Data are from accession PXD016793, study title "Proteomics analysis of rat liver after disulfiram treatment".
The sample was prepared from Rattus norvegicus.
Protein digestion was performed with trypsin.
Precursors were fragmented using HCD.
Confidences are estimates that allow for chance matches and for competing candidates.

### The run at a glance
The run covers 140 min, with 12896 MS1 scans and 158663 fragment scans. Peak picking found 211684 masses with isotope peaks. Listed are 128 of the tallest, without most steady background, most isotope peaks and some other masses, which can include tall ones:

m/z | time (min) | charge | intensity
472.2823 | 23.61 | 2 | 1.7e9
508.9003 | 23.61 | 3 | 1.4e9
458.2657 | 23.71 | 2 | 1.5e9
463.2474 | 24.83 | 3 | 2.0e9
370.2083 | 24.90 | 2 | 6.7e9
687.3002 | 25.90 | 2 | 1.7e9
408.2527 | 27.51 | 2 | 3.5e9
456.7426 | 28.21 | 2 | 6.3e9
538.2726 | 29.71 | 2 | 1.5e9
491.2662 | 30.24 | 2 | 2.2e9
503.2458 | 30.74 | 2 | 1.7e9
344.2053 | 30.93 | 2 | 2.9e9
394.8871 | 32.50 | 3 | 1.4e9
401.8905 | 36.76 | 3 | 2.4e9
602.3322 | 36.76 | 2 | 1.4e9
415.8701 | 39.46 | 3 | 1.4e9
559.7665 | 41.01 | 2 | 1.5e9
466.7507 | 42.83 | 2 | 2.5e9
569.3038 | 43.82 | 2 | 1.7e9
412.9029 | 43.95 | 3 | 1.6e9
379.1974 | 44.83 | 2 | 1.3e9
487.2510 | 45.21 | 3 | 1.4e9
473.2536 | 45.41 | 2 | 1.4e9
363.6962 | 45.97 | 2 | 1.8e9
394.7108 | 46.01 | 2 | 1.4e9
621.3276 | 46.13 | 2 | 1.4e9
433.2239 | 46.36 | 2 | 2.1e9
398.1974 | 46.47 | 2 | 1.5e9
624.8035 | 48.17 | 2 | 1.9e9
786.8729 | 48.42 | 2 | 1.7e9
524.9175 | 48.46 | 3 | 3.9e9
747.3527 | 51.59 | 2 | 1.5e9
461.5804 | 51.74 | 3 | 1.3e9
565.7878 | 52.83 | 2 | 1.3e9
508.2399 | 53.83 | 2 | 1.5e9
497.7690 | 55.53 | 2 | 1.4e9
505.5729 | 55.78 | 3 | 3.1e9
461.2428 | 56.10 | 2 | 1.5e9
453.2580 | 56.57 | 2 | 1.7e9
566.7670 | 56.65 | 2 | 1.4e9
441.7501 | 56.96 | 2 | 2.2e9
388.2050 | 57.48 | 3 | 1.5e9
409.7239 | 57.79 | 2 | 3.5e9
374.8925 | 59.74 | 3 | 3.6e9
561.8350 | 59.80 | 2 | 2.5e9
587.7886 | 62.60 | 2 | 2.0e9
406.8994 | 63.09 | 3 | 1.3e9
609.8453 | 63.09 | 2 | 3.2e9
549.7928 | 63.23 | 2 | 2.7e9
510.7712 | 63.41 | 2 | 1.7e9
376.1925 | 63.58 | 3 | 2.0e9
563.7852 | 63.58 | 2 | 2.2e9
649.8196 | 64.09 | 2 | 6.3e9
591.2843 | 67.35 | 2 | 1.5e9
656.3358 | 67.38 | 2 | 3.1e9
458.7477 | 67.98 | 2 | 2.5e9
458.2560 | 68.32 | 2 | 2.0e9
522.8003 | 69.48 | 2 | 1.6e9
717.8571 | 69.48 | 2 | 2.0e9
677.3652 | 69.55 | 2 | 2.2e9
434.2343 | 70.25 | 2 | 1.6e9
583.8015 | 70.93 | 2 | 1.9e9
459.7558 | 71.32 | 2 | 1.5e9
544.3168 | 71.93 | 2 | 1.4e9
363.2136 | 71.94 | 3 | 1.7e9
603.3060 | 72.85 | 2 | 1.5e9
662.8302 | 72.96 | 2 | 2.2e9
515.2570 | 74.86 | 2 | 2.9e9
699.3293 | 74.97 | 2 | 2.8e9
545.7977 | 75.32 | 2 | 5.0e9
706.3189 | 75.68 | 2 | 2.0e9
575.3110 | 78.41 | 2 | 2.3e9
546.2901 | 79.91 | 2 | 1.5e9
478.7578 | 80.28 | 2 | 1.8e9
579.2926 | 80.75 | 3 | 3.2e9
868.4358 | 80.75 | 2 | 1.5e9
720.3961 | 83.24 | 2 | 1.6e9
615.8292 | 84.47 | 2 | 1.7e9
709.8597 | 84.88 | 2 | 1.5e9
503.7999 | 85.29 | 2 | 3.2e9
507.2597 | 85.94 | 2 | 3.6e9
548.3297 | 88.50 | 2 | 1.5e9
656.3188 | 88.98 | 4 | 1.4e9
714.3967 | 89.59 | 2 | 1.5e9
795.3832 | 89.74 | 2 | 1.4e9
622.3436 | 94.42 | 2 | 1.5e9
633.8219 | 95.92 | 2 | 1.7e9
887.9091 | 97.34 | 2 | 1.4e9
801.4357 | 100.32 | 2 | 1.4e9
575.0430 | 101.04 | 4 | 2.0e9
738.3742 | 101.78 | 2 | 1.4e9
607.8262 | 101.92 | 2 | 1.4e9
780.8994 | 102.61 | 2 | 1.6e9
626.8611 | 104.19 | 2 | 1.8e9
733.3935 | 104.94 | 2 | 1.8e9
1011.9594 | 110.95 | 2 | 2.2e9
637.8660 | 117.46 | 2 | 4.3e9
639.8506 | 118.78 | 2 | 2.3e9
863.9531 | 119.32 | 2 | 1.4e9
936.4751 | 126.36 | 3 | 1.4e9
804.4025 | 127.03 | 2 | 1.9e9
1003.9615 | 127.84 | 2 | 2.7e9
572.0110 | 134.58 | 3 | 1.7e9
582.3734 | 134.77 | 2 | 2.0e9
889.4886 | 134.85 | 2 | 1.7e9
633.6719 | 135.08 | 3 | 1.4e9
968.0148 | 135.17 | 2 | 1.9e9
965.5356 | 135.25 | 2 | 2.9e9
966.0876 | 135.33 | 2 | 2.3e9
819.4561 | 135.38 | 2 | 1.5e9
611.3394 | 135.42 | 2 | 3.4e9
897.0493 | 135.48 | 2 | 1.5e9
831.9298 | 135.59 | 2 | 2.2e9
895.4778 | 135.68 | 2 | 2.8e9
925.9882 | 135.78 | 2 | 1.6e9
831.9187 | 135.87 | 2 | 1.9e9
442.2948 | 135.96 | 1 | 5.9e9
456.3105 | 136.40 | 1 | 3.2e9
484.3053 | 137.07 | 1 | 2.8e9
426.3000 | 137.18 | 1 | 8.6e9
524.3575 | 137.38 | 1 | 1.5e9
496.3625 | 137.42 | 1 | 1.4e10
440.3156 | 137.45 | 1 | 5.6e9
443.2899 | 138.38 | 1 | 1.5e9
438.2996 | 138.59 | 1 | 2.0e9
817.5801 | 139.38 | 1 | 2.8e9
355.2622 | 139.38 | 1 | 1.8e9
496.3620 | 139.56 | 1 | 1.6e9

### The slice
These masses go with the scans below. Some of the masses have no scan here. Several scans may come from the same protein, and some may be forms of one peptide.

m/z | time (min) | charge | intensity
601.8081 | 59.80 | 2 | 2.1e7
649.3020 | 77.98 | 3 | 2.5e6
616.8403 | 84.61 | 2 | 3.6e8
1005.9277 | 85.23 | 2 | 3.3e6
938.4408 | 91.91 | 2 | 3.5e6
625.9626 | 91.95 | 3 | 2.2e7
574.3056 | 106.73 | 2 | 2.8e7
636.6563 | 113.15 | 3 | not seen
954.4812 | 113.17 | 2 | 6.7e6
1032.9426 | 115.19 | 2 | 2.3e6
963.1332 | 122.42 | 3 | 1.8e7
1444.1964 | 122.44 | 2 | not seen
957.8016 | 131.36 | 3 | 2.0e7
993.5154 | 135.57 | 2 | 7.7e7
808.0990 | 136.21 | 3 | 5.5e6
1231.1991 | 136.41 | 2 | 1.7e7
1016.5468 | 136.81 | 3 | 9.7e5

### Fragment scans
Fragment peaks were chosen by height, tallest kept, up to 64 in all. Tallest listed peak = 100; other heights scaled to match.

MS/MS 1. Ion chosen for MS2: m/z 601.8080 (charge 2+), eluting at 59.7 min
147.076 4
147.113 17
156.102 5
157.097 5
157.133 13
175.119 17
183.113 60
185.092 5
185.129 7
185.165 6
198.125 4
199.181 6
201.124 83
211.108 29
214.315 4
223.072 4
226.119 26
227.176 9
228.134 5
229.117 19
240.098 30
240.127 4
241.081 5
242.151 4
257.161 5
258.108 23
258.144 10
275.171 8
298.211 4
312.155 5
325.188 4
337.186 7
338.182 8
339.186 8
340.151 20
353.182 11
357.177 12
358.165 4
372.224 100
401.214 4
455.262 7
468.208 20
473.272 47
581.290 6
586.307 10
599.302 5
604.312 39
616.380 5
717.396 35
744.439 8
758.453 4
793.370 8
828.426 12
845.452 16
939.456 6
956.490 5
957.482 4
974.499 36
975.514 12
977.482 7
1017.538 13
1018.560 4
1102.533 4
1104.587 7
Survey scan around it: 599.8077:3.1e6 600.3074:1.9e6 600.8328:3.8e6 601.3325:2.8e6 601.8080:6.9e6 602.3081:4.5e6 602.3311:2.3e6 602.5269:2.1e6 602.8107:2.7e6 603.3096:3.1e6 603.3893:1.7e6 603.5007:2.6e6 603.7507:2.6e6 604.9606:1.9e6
Likeliest peptide: EVEQLMTPQK, 0.99
Ions assigned:
- y1, 147.11
- internal PQ-CO, 198.13
- a2, 201.12
- b2-H2O, 211.11
- internal PQ, 226.12
- b2, 229.12
- internal EQ-H2O, 240.10
- internal QL, 242.15
- y2-H2O, 257.16
- internal EQ, 258.11
- y2-NH3, 258.14
- y2, 275.17
- b3-H2O, 340.15
- internal VEQ, 357.18
- b3, 358.17
- y3, 372.22
- y4-H2O, 455.26
- b4-H2O, 468.21
- y4, 473.27
- b5-H2O, 581.29
- y5-H2O, 586.31
- b5, 599.30
- y5, 604.31
- y6, 717.40
- y7-NH3, 828.43
- y7, 845.45
- y8-H2O, 956.49
- y8, 974.50

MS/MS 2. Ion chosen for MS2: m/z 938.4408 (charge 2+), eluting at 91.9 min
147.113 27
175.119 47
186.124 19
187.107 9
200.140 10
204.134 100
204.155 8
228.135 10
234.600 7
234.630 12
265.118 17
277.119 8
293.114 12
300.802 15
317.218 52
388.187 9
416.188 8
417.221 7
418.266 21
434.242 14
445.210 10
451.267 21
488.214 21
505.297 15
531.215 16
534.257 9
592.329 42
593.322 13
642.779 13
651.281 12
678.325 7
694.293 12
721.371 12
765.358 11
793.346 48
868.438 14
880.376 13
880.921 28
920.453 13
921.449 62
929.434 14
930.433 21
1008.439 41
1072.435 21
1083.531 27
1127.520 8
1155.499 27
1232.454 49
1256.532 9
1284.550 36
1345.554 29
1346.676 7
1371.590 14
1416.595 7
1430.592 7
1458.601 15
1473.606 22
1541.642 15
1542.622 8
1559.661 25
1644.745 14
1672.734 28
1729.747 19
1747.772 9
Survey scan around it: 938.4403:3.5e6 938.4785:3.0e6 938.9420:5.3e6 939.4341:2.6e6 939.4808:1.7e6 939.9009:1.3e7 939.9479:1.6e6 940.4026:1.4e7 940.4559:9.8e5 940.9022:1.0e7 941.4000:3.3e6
Likeliest peptide: DSGRDYVSQFESSTLGK, 0.99
Ions assigned:
- y1, 147.11
- y2-H2O, 186.12
- y2-NH3, 187.11
- y2, 204.13
- internal FE, 277.12
- y3, 317.22
- b4, 416.19
- y4, 418.27
- y5, 505.30
- b5, 531.22
- y6, 592.33
- b11++, 642.78
- y7, 721.37
- b7, 793.35
- y8, 868.44
- b8, 880.38
- y16++, 880.92
- prec-H2O++, 929.43
- b9, 1008.44
- y10, 1083.53
- b10, 1155.50
- b11, 1284.55
- b12, 1371.59
- b13, 1458.60
- b14-H2O, 1541.64
- b14-NH3, 1542.62
- b14, 1559.66
- a15, 1644.75
- b15, 1672.73
- b16, 1729.75

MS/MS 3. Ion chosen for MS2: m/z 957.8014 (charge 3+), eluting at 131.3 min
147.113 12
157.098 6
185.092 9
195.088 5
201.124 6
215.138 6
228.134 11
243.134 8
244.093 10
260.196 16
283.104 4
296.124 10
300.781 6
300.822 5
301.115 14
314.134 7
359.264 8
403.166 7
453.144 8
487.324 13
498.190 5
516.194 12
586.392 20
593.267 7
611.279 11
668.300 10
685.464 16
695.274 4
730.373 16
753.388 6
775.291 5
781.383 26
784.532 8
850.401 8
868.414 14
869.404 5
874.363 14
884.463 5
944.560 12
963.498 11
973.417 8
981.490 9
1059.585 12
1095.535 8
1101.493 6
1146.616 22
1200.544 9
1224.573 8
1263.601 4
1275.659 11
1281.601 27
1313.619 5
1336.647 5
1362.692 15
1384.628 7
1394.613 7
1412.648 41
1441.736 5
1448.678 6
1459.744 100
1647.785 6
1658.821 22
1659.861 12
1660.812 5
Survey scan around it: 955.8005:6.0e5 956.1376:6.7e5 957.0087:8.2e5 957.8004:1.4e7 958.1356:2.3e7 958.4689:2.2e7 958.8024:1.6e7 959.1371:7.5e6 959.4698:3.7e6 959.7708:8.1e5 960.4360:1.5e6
Likeliest peptide: GHDSTLGLSLNEGMPSESDC[Carbamidomethyl]VVVQVLK, 0.99
Ions assigned:
- y1, 147.11
- internal PS-CO, 157.10
- internal PS, 185.09
- b2, 195.09
- internal LS, 201.12
- internal TL, 215.14
- internal LN, 228.13
- internal NE, 244.09
- y2, 260.20
- internal NEG-H2O, 283.10
- internal PSE-H2O, 296.12
- internal NEG, 301.12
- internal PSE, 314.13
- y3, 359.26
- y4, 487.32
- b5, 498.19
- internal PSESD, 516.19
- y5, 586.39
- b6-H2O, 593.27
- b6, 611.28
- b7, 668.30
- y6, 685.46
- y13++, 730.37
- a8, 753.39
- b8, 781.38
- y7, 784.53
- b9-H2O, 850.40
- b9, 868.41
- y8, 944.56
- b10-H2O, 963.50
- b10, 981.49
- y9, 1059.59
- b11, 1095.54
- y10, 1146.62
- b12, 1224.57
- b13-H2O, 1263.60
- y11, 1275.66
- b13, 1281.60
- y12, 1362.69
- b14, 1412.65
- y13-H2O, 1441.74
- y13, 1459.74

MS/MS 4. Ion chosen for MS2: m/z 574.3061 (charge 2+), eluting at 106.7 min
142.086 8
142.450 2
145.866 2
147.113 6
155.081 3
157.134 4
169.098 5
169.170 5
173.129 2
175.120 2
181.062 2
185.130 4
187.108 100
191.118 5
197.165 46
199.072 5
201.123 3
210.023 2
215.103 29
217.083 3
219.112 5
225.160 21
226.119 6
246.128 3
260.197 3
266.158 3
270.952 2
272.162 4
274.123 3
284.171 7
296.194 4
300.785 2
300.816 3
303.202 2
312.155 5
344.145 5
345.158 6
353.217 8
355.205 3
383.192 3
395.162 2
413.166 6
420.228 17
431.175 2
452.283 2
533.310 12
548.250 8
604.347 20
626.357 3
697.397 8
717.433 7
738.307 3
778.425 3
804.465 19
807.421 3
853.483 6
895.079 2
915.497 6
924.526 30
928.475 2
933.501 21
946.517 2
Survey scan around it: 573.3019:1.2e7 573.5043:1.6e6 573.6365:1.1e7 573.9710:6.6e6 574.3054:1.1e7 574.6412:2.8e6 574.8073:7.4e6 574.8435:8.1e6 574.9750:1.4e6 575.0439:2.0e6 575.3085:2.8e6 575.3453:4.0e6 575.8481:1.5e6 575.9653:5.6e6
Likeliest peptide: DVESLALC[Carbamidomethyl]LK, 0.99
Ions assigned:
- y1, 147.11
- internal LA-CO, 157.13
- internal SL-CO, 173.13
- internal LA, 185.13
- a2, 187.11
- internal ES-H2O, 199.07
- internal SL, 201.12
- b2, 215.10
- internal ES, 217.08
- internal LC[Carbamidomethyl]-CO, 246.13
- y2, 260.20
- internal SLA, 272.16
- internal LC[Carbamidomethyl], 274.12
- b3, 344.15
- internal ALC[Carbamidomethyl], 345.16
- b4-H2O, 413.17
- y3, 420.23
- b4, 431.18
- y4, 533.31
- y5, 604.35
- y6, 717.43
- y7, 804.47
- y8-H2O, 915.50
- y8, 933.50

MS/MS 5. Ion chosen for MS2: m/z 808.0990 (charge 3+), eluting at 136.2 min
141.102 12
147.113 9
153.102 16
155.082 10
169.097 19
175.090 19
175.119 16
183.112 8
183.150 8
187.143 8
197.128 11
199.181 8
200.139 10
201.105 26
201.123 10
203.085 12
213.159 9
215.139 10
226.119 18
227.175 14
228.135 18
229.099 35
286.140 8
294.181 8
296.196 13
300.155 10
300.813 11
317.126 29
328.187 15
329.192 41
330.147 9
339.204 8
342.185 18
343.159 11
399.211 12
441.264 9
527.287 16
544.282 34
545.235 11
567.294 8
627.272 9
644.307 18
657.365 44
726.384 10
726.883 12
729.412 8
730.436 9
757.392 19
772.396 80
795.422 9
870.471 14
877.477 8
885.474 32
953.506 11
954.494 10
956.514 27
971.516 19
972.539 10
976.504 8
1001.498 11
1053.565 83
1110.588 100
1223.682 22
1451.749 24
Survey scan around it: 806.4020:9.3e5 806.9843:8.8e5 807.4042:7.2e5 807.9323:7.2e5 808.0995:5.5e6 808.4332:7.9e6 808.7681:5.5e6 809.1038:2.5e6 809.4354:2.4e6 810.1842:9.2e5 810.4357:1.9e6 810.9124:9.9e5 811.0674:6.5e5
Likeliest peptide: AMNLDVLLTPMLGPALDLNTPGR, 0.99
Ions assigned:
- internal PA-CO, 141.10
- internal GP, 155.08
- internal PA, 169.10
- a2, 175.09
- y1, 175.12
- internal LT-CO, 187.14
- internal LT-H2O, 197.13
- internal LL-CO, 199.18
- internal NL-CO, 200.14
- internal PM-CO, 201.11
- b2, 203.09
- internal VL, 213.16
- internal LT, 215.14
- internal GPA, 226.12
- internal LL, 227.18
- internal NL, 228.14
- internal PM, 229.10
- internal ALD, 300.16
- b3, 317.13
- internal LDV, 328.19
- y3, 329.19
- internal TPM, 330.15
- internal LGPA, 339.20
- internal PML, 342.19
- internal NLD, 343.16
- y10++, 527.29
- y5, 544.28
- b5, 545.24
- internal PMLGPA, 567.29
- b6-NH3, 627.27
- b6, 644.31
- y6, 657.37
- y14++, 726.38
- y14++ M+1, 726.88
- b7, 757.39
- y7, 772.40
- b8, 870.47
- y8, 885.47
- b9-H2O, 953.51
- b9-NH3, 954.49
- y9, 956.51
- b9, 971.52
- y10, 1053.57
- y11, 1110.59
- y12, 1223.68
- y14, 1451.75

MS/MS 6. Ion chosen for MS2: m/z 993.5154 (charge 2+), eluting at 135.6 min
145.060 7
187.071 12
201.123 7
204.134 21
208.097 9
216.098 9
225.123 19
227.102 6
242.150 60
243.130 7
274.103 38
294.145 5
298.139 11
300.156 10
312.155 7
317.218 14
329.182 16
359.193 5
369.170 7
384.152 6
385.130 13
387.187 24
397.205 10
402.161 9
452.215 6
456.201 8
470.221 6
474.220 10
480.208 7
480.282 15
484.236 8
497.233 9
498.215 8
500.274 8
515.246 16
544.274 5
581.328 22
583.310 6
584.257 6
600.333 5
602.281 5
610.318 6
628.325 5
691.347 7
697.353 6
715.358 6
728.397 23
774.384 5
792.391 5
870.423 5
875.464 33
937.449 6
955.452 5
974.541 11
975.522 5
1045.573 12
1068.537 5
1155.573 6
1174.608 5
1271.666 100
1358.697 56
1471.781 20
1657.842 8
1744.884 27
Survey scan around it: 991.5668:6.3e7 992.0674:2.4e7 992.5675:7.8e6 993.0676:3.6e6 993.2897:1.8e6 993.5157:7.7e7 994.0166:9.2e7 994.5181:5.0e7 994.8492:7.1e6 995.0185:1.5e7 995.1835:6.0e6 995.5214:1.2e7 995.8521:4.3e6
Likeliest peptide: LQSGELSPEAVFFTYLGK, 0.99
Ions assigned:
- internal SG, 145.06
- internal GE, 187.07
- internal LS, 201.12
- y2, 204.13
- internal QS, 216.10
- b2-NH3, 225.12
- internal PE, 227.10
- b2, 242.15
- internal SGE, 274.10
- internal PEA, 298.14
- internal GEL, 300.16
- b3-NH3, 312.16
- y3, 317.22
- b3, 329.18
- internal SGEL, 387.19
- internal PEAV, 397.21
- internal QSGE, 402.16
- y4, 480.28
- b5-H2O, 497.23
- b5-NH3, 498.22
- b5, 515.25
- internal PEAVF, 544.27
- y5, 581.33
- a6, 600.33
- b6-H2O, 610.32
- b6, 628.33
- internal PEAVFF, 691.35
- b7-H2O, 697.35
- b7, 715.36
- y6, 728.40
- y7, 875.46
- y8, 974.54
- y9, 1045.57
- y10, 1174.61
- y11, 1271.67
- y12, 1358.70
- y13, 1471.78
- y15, 1657.84
- y16, 1744.88

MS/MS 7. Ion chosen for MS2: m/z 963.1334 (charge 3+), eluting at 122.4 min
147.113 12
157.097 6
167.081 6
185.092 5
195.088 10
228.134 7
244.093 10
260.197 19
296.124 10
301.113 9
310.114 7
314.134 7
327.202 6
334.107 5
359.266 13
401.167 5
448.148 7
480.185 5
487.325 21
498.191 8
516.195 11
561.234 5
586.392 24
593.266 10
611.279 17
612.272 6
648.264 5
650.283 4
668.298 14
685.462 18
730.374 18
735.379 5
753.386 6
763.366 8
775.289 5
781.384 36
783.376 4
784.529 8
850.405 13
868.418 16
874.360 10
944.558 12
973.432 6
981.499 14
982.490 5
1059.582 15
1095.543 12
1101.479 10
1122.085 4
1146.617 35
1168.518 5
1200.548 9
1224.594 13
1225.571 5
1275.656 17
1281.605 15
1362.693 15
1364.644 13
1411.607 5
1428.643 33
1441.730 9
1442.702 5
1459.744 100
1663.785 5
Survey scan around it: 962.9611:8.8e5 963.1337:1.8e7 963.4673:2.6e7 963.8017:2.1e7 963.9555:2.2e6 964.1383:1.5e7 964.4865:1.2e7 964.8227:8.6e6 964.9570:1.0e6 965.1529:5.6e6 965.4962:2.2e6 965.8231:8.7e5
Compared with scan 3, this peptide measures about 16.00 Da heavier. The peaks in common include that scan's y7, y8, y9, y10, y11, y12, y13 and y13++. Moved by the same mass: scan 3's b14 to 1428.64.
Likeliest peptide: GHDSTLGLSLNEGM[Oxidation]PSESDC[Carbamidomethyl]VVVQVLK, 0.99
Ions assigned:
- y1, 147.11
- internal PS-CO, 157.10
- internal PS-H2O, 167.08
- internal PS, 185.09
- b2, 195.09
- internal LN, 228.13
- internal NE, 244.09
- y2, 260.20
- internal PSE-H2O, 296.12
- internal NEG, 301.11
- b3, 310.11
- internal PSE, 314.13
- internal VVQ, 327.20
- internal EGM[Oxidation], 334.11
- y3, 359.27
- internal PSES, 401.17
- internal NEGM[Oxidation], 448.15
- b5-H2O, 480.19
- y4, 487.33
- b5, 498.19
- internal PSESD, 516.20
- y5, 586.39
- b6-H2O, 593.27
- b6, 611.28
- b7-H2O, 650.28
- b7, 668.30
- y6, 685.46
- y13++, 730.37
- a8, 753.39
- b8, 781.38
- y7, 784.53
- b9-H2O, 850.41
- b9, 868.42
- y8, 944.56
- b10, 981.50
- y9, 1059.58
- b11, 1095.54
- y10, 1146.62
- b12, 1224.59
- y11, 1275.66
- b13, 1281.61
- y12, 1362.69
- b14-CH4SO, 1364.64
- b14-NH3, 1411.61
- b14, 1428.64
- y13-H2O, 1441.73
- y13, 1459.74

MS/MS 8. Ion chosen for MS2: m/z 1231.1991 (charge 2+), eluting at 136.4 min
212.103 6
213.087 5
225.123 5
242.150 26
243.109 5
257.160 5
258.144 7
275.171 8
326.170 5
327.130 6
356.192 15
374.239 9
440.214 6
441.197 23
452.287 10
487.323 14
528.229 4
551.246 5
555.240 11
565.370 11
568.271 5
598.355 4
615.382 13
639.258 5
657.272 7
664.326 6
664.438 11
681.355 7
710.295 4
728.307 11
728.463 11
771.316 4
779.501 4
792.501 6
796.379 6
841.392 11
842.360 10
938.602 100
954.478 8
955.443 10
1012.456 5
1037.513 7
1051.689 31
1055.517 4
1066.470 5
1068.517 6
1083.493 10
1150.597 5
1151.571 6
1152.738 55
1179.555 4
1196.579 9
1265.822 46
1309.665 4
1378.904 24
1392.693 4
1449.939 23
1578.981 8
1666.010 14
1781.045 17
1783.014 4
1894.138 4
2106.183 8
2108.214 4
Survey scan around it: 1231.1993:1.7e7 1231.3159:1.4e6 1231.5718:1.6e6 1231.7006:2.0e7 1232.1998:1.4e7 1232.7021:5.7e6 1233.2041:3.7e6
Likeliest peptide: LQNPDLDSEALLTLPLLQLVQK, 0.99
Ions assigned:
- internal NP, 212.10
- internal PD, 213.09
- b2-NH3, 225.12
- b2, 242.15
- internal QN, 243.11
- y2-H2O, 257.16
- y2-NH3, 258.14
- y2, 275.17
- internal PDL, 326.17
- internal NPD, 327.13
- b3, 356.19
- y3, 374.24
- internal NPDL, 440.21
- internal PDLD, 441.20
- internal PLLQ, 452.29
- y4, 487.32
- internal PDLDS, 528.23
- b5-NH3, 551.25
- internal PLLQL, 565.37
- b5, 568.27
- y5-NH3, 598.36
- y5, 615.38
- internal PDLDSE, 657.27
- b6-NH3, 664.33
- internal PLLQLV, 664.44
- b6, 681.36
- y6, 728.46
- b7, 796.38
- y8, 938.60
- b9, 1012.46
- y9, 1051.69
- b10-NH3, 1066.47
- b10, 1083.49
- y10, 1152.74
- b11-NH3, 1179.56
- b11, 1196.58
- y11, 1265.82
- b12, 1309.67
- y12, 1378.90
- b13-H2O, 1392.69
- y13, 1449.94
- y14, 1578.98
- y15, 1666.01
- y16, 1781.05
- y17, 1894.14

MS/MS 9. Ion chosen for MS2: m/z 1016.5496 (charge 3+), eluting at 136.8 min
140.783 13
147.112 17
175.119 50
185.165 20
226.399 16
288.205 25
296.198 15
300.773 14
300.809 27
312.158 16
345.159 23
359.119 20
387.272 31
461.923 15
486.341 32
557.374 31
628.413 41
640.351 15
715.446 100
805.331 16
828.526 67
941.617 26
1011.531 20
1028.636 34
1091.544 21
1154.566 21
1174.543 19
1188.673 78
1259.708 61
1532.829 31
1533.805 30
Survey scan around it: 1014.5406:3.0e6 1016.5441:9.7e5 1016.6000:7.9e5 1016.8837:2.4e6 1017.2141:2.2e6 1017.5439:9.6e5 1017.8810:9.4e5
Likeliest peptide: VLSEVWTTLSGVSGVC[Carbamidomethyl]LAC[Carbamidomethyl]SLLSAAVVLR, 0.90
Ions assigned:
- y1, 175.12
- a2, 185.17
- y2, 288.21
- internal C[Carbamidomethyl]LA, 345.16
- y3, 387.27
- y4, 486.34
- y5, 557.37
- y6, 628.41
- y7, 715.45
- y8, 828.53
- y9, 941.62
- y10, 1028.64
- y11, 1188.67
- y12, 1259.71
- y14, 1532.83

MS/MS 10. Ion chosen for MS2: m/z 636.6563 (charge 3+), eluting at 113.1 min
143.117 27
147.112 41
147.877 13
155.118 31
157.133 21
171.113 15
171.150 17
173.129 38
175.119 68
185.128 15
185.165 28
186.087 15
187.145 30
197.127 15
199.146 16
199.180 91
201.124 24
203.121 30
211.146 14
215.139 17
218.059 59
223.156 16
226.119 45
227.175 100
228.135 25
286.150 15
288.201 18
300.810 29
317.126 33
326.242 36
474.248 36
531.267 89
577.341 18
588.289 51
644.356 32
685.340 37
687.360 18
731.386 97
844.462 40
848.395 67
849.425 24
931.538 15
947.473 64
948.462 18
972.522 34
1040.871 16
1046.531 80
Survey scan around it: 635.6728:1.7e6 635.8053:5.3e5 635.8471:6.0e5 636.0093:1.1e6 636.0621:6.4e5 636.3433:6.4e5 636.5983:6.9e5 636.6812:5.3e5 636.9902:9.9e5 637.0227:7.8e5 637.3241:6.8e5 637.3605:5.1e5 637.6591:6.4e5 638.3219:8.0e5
Likeliest peptide: GC[Carbamidomethyl]VYGQTAVQLSLGPMAR, 0.99
Ions assigned:
- y1, 175.12
- b2, 218.06
- b3, 317.13
- y4, 474.25
- y5, 531.27
- y6, 644.36
- y7, 731.39
- y8, 844.46
- y9, 972.52

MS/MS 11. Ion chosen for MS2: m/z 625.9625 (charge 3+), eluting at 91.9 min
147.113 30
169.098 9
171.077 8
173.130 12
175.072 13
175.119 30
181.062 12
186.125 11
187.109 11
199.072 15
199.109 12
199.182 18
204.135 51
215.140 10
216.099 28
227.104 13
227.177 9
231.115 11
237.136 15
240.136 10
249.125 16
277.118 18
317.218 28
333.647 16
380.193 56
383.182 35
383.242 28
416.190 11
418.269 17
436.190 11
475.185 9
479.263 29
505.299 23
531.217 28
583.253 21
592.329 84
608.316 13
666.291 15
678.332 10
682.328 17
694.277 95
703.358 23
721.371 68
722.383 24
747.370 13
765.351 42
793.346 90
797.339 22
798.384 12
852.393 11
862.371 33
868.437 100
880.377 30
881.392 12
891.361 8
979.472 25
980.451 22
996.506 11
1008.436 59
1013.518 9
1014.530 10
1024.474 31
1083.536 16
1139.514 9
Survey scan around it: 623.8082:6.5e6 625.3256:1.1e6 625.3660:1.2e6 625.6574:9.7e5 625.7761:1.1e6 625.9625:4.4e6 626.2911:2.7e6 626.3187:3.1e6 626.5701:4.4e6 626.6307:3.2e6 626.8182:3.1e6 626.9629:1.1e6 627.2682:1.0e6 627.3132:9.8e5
Same neutral mass as scan 2, in a different charge state and at about the same time. Shared peaks include scan 2's y2, y3, y4, y5, y6, y7, y8 and y10.
Likeliest peptide: DSGRDYVSQFESSTLGK, 0.99
Ions assigned:
- y1, 147.11
- a2, 175.07
- y2-H2O, 186.13
- y2-NH3, 187.11
- y2, 204.14
- internal TL, 215.14
- internal SQ, 216.10
- internal FE-CO, 249.13
- internal FE, 277.12
- y3, 317.22
- b4, 416.19
- y4, 418.27
- y5, 505.30
- b5, 531.22
- y6, 592.33
- b6, 694.28
- y7-H2O, 703.36
- y7, 721.37
- a7, 765.35
- b7, 793.35
- b8-H2O, 862.37
- y8, 868.44
- b8, 880.38
- y9-NH3, 979.47
- y9, 996.51
- b9, 1008.44
- y10, 1083.54

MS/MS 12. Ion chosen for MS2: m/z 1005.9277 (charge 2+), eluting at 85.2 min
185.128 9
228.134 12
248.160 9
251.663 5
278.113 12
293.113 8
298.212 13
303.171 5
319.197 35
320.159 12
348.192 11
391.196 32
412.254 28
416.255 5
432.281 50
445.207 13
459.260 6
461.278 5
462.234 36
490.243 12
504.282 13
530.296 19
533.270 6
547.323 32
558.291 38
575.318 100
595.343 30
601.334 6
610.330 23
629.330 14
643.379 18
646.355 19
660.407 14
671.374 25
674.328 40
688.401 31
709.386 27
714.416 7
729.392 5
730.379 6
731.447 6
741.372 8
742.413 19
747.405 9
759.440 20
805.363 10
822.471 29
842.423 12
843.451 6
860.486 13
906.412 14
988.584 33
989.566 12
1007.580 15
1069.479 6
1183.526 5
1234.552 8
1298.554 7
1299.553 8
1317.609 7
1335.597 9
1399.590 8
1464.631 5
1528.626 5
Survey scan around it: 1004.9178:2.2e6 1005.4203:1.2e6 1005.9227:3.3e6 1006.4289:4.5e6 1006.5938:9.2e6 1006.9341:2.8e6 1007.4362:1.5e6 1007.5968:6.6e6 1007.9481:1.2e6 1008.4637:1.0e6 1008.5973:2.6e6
Likeliest peptide: VGYYETDNYTMPSPAM[Oxidation]R, 0.90
Ions assigned:
- b3, 320.16
- y4, 490.24
- y6-CH4SO, 610.33
- y6, 674.33
- y7-CH4SO, 741.37
- y7, 805.36
- y8, 906.41
- y9, 1069.48
- y10, 1183.53
- y11-CH4SO, 1234.55
- y11, 1298.55
- y11 M+1, 1299.55
- y12-CH4SO, 1335.60
- y12, 1399.59
- y13-CH4SO, 1464.63
- y13, 1528.63

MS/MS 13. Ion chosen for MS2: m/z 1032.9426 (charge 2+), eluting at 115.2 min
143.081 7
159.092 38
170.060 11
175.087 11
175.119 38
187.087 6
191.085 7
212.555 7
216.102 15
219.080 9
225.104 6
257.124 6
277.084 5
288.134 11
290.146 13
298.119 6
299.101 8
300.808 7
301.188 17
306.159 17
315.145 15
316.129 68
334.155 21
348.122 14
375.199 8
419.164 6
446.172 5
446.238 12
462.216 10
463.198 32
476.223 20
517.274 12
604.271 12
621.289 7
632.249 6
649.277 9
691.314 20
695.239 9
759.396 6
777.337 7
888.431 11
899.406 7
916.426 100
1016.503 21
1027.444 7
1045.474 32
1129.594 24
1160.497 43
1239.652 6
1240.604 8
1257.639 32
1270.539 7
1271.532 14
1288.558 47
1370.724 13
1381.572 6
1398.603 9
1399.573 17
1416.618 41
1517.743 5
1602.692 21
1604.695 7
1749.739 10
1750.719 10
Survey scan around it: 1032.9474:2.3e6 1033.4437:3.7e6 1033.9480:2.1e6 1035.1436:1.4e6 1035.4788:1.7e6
Likeliest peptide: WEFWQQDEPQSQWDR, 0.99
Ions assigned:
- imm W, 159.09
- y1, 175.12
- internal QQ, 257.12
- a2, 288.13
- y2, 290.15
- b2-H2O, 298.12
- internal FW-CO, 306.16
- internal WQ, 315.15
- b2, 316.13
- internal FW, 334.16
- internal FWQ, 462.22
- b3, 463.20
- y3, 476.22
- b4, 649.28
- y5, 691.31
- b5, 777.34
- y7-NH3, 899.41
- y7, 916.43
- y8, 1045.47
- y9, 1160.50
- y10-H2O, 1270.54
- y10-NH3, 1271.53
- y10, 1288.56
- y11-H2O, 1398.60
- y11-NH3, 1399.57
- y11, 1416.62
- y12, 1602.69

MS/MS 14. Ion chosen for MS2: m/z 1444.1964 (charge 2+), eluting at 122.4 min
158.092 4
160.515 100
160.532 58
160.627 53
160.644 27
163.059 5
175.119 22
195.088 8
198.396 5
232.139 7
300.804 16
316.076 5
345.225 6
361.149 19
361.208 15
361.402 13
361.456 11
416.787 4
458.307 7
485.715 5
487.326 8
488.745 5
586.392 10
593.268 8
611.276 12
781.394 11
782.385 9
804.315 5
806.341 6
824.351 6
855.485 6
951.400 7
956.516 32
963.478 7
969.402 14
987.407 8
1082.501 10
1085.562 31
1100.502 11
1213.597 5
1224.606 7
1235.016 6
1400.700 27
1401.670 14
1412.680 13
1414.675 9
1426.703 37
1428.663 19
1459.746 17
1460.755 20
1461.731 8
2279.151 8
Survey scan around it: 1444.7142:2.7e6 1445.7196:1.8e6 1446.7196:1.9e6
Same neutral mass as scan 7, at another charge and at about the same time. Recurring here: that scan's b2, b6, b8, b12, b14, y4, y5 and y13.
Likeliest peptide: GHDSTLGLSLNEGM[Oxidation]PSESDC[Carbamidomethyl]VVVQVLK, 0.90
Ions assigned:
- b2, 195.09
- y4, 487.33
- y5, 586.39
- b6-H2O, 593.27
- b6, 611.28
- b8, 781.39
- b10-H2O, 963.48
- b12, 1224.61
- b14, 1428.66
- y13, 1459.75
- y13 M+1, 1460.76

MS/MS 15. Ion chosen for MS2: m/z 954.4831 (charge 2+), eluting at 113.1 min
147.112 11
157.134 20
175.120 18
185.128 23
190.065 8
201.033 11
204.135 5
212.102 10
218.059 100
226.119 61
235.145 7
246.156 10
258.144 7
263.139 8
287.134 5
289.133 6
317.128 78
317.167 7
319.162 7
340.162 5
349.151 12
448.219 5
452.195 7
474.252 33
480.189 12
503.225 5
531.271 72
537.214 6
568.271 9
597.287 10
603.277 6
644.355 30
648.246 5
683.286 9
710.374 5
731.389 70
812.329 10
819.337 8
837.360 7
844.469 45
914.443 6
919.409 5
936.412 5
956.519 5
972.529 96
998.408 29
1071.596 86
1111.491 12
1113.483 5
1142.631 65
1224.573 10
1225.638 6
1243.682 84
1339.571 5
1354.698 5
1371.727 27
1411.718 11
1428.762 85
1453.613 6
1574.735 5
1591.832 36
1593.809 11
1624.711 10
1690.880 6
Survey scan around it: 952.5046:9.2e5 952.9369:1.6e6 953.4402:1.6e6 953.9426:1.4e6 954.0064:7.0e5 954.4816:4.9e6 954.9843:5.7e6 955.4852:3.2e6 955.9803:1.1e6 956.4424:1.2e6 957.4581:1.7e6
The same neutral mass as scan 10, in a different charge state and at about the same time. Shared peaks include scan 10's b3, y1, y4, y5, y6, y7, y8 and y9.
Likeliest peptide: GC[Carbamidomethyl]VYGQTAVQLSLGPMAR, 0.90
Ions assigned:
- y1, 175.12
- a2, 190.07
- b2, 218.06
- internal VY-CO, 235.15
- y2, 246.16
- internal SLG, 258.14
- internal VY, 263.14
- internal GQT, 287.13
- a3, 289.13
- b3, 317.13
- internal YGQ, 349.15
- internal VYGQ, 448.22
- a4, 452.20
- y4, 474.25
- b4, 480.19
- y5, 531.27
- b5, 537.21
- y6, 644.36
- b6-NH3, 648.25
- y7, 731.39
- b8-H2O, 819.34
- b8, 837.36
- y8, 844.47
- b9-NH3, 919.41
- b9, 936.41
- y9, 972.53
- y10, 1071.60
- y11, 1142.63
- y12, 1243.68
- y13-NH3, 1354.70
- y13, 1371.73
- y14-NH3, 1411.72
- y14, 1428.76
- y15, 1591.83
- y16, 1690.88

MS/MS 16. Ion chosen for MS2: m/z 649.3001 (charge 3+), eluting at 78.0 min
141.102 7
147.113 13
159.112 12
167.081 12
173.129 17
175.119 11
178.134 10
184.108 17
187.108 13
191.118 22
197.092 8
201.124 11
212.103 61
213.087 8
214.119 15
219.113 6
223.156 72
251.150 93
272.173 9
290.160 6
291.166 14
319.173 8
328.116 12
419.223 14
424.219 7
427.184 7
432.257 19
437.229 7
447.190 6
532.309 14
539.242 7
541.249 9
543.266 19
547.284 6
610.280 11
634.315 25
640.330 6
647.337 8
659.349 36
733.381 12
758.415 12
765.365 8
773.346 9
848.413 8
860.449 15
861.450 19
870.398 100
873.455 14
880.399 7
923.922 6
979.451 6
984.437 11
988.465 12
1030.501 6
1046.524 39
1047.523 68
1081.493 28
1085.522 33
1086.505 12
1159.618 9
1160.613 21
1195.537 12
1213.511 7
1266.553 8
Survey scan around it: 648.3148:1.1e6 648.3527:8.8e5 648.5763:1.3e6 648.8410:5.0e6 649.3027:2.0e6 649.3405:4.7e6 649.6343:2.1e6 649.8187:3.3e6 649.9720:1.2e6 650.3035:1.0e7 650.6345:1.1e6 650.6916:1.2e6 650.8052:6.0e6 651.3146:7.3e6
Likeliest peptide: VSIGEGHASEMDVSDLGSR, 0.90
Ions assigned:
- a2, 159.11
- y1, 175.12
- b2, 187.11
- y3, 319.17
- y4, 432.26
- y5, 547.28
- y6, 634.32
- y7, 733.38
- y8, 848.41
- y17++, 880.40
- y18++, 923.92
- y9, 979.45
- y11, 1195.54
- b12, 1213.51
- y12, 1266.55
Probable second peptide in the scan: HLWNVDLQGSK, 2+, precursor 648.84. Ions: y1 147.11, b2 251.15, y3 291.17, y4 419.22, b3 437.23, y5 532.31, y6 647.34, b6 765.37, y8 860.45, y9 1046.52, y10 1159.62

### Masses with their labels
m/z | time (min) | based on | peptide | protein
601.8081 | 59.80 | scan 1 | EVEQLMTPQK | Faah
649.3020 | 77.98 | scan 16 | VSIGEGHASEMDVSDLGSR | Sigirr
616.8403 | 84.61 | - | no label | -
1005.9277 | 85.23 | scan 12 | VGYYETDNYTMPSPAM[Oxidation]R | Faah
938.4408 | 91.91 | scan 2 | DSGRDYVSQFESSTLGK | Apoa1
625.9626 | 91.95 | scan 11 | DSGRDYVSQFESSTLGK | Apoa1
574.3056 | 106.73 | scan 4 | DVESLALC[Carbamidomethyl]LK | Faah
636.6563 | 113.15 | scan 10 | GC[Carbamidomethyl]VYGQTAVQLSLGPMAR | Faah
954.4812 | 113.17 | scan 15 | GC[Carbamidomethyl]VYGQTAVQLSLGPMAR | Faah
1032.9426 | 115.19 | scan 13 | WEFWQQDEPQSQWDR | Apoa1
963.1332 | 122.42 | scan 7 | GHDSTLGLSLNEGM[Oxidation]PSESDC[Carbamidomethyl]VVVQVLK | Faah
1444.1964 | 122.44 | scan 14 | GHDSTLGLSLNEGM[Oxidation]PSESDC[Carbamidomethyl]VVVQVLK | Faah
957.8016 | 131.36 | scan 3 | GHDSTLGLSLNEGMPSESDC[Carbamidomethyl]VVVQVLK | Faah
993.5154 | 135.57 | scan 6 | LQSGELSPEAVFFTYLGK | Faah
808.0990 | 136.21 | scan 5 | AMNLDVLLTPMLGPALDLNTPGR | Faah
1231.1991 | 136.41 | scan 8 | LQNPDLDSEALLTLPLLQLVQK | Faah
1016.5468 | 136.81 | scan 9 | VLSEVWTTLSGVSGVC[Carbamidomethyl]LAC[Carbamidomethyl]SLLSAAVVLR | Faah

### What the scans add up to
- Scans 1, 3, 4, 5, 6, 7, 8, 9, 10, 12, 14 and 15: 9 peptides of Fatty-acid amide hydrolase 1 (Faah, P97612). These scans cover residues 2-30, 64-103, 149-175, 268-295, 327-343, 464-486 and 567-576 of its 579 residues.
- Scans 2, 11 and 13: 2 peptides of Apolipoprotein A-I (Apoa1, P04639). These scans cover residues 19-33 and 47-63 of its 259 residues.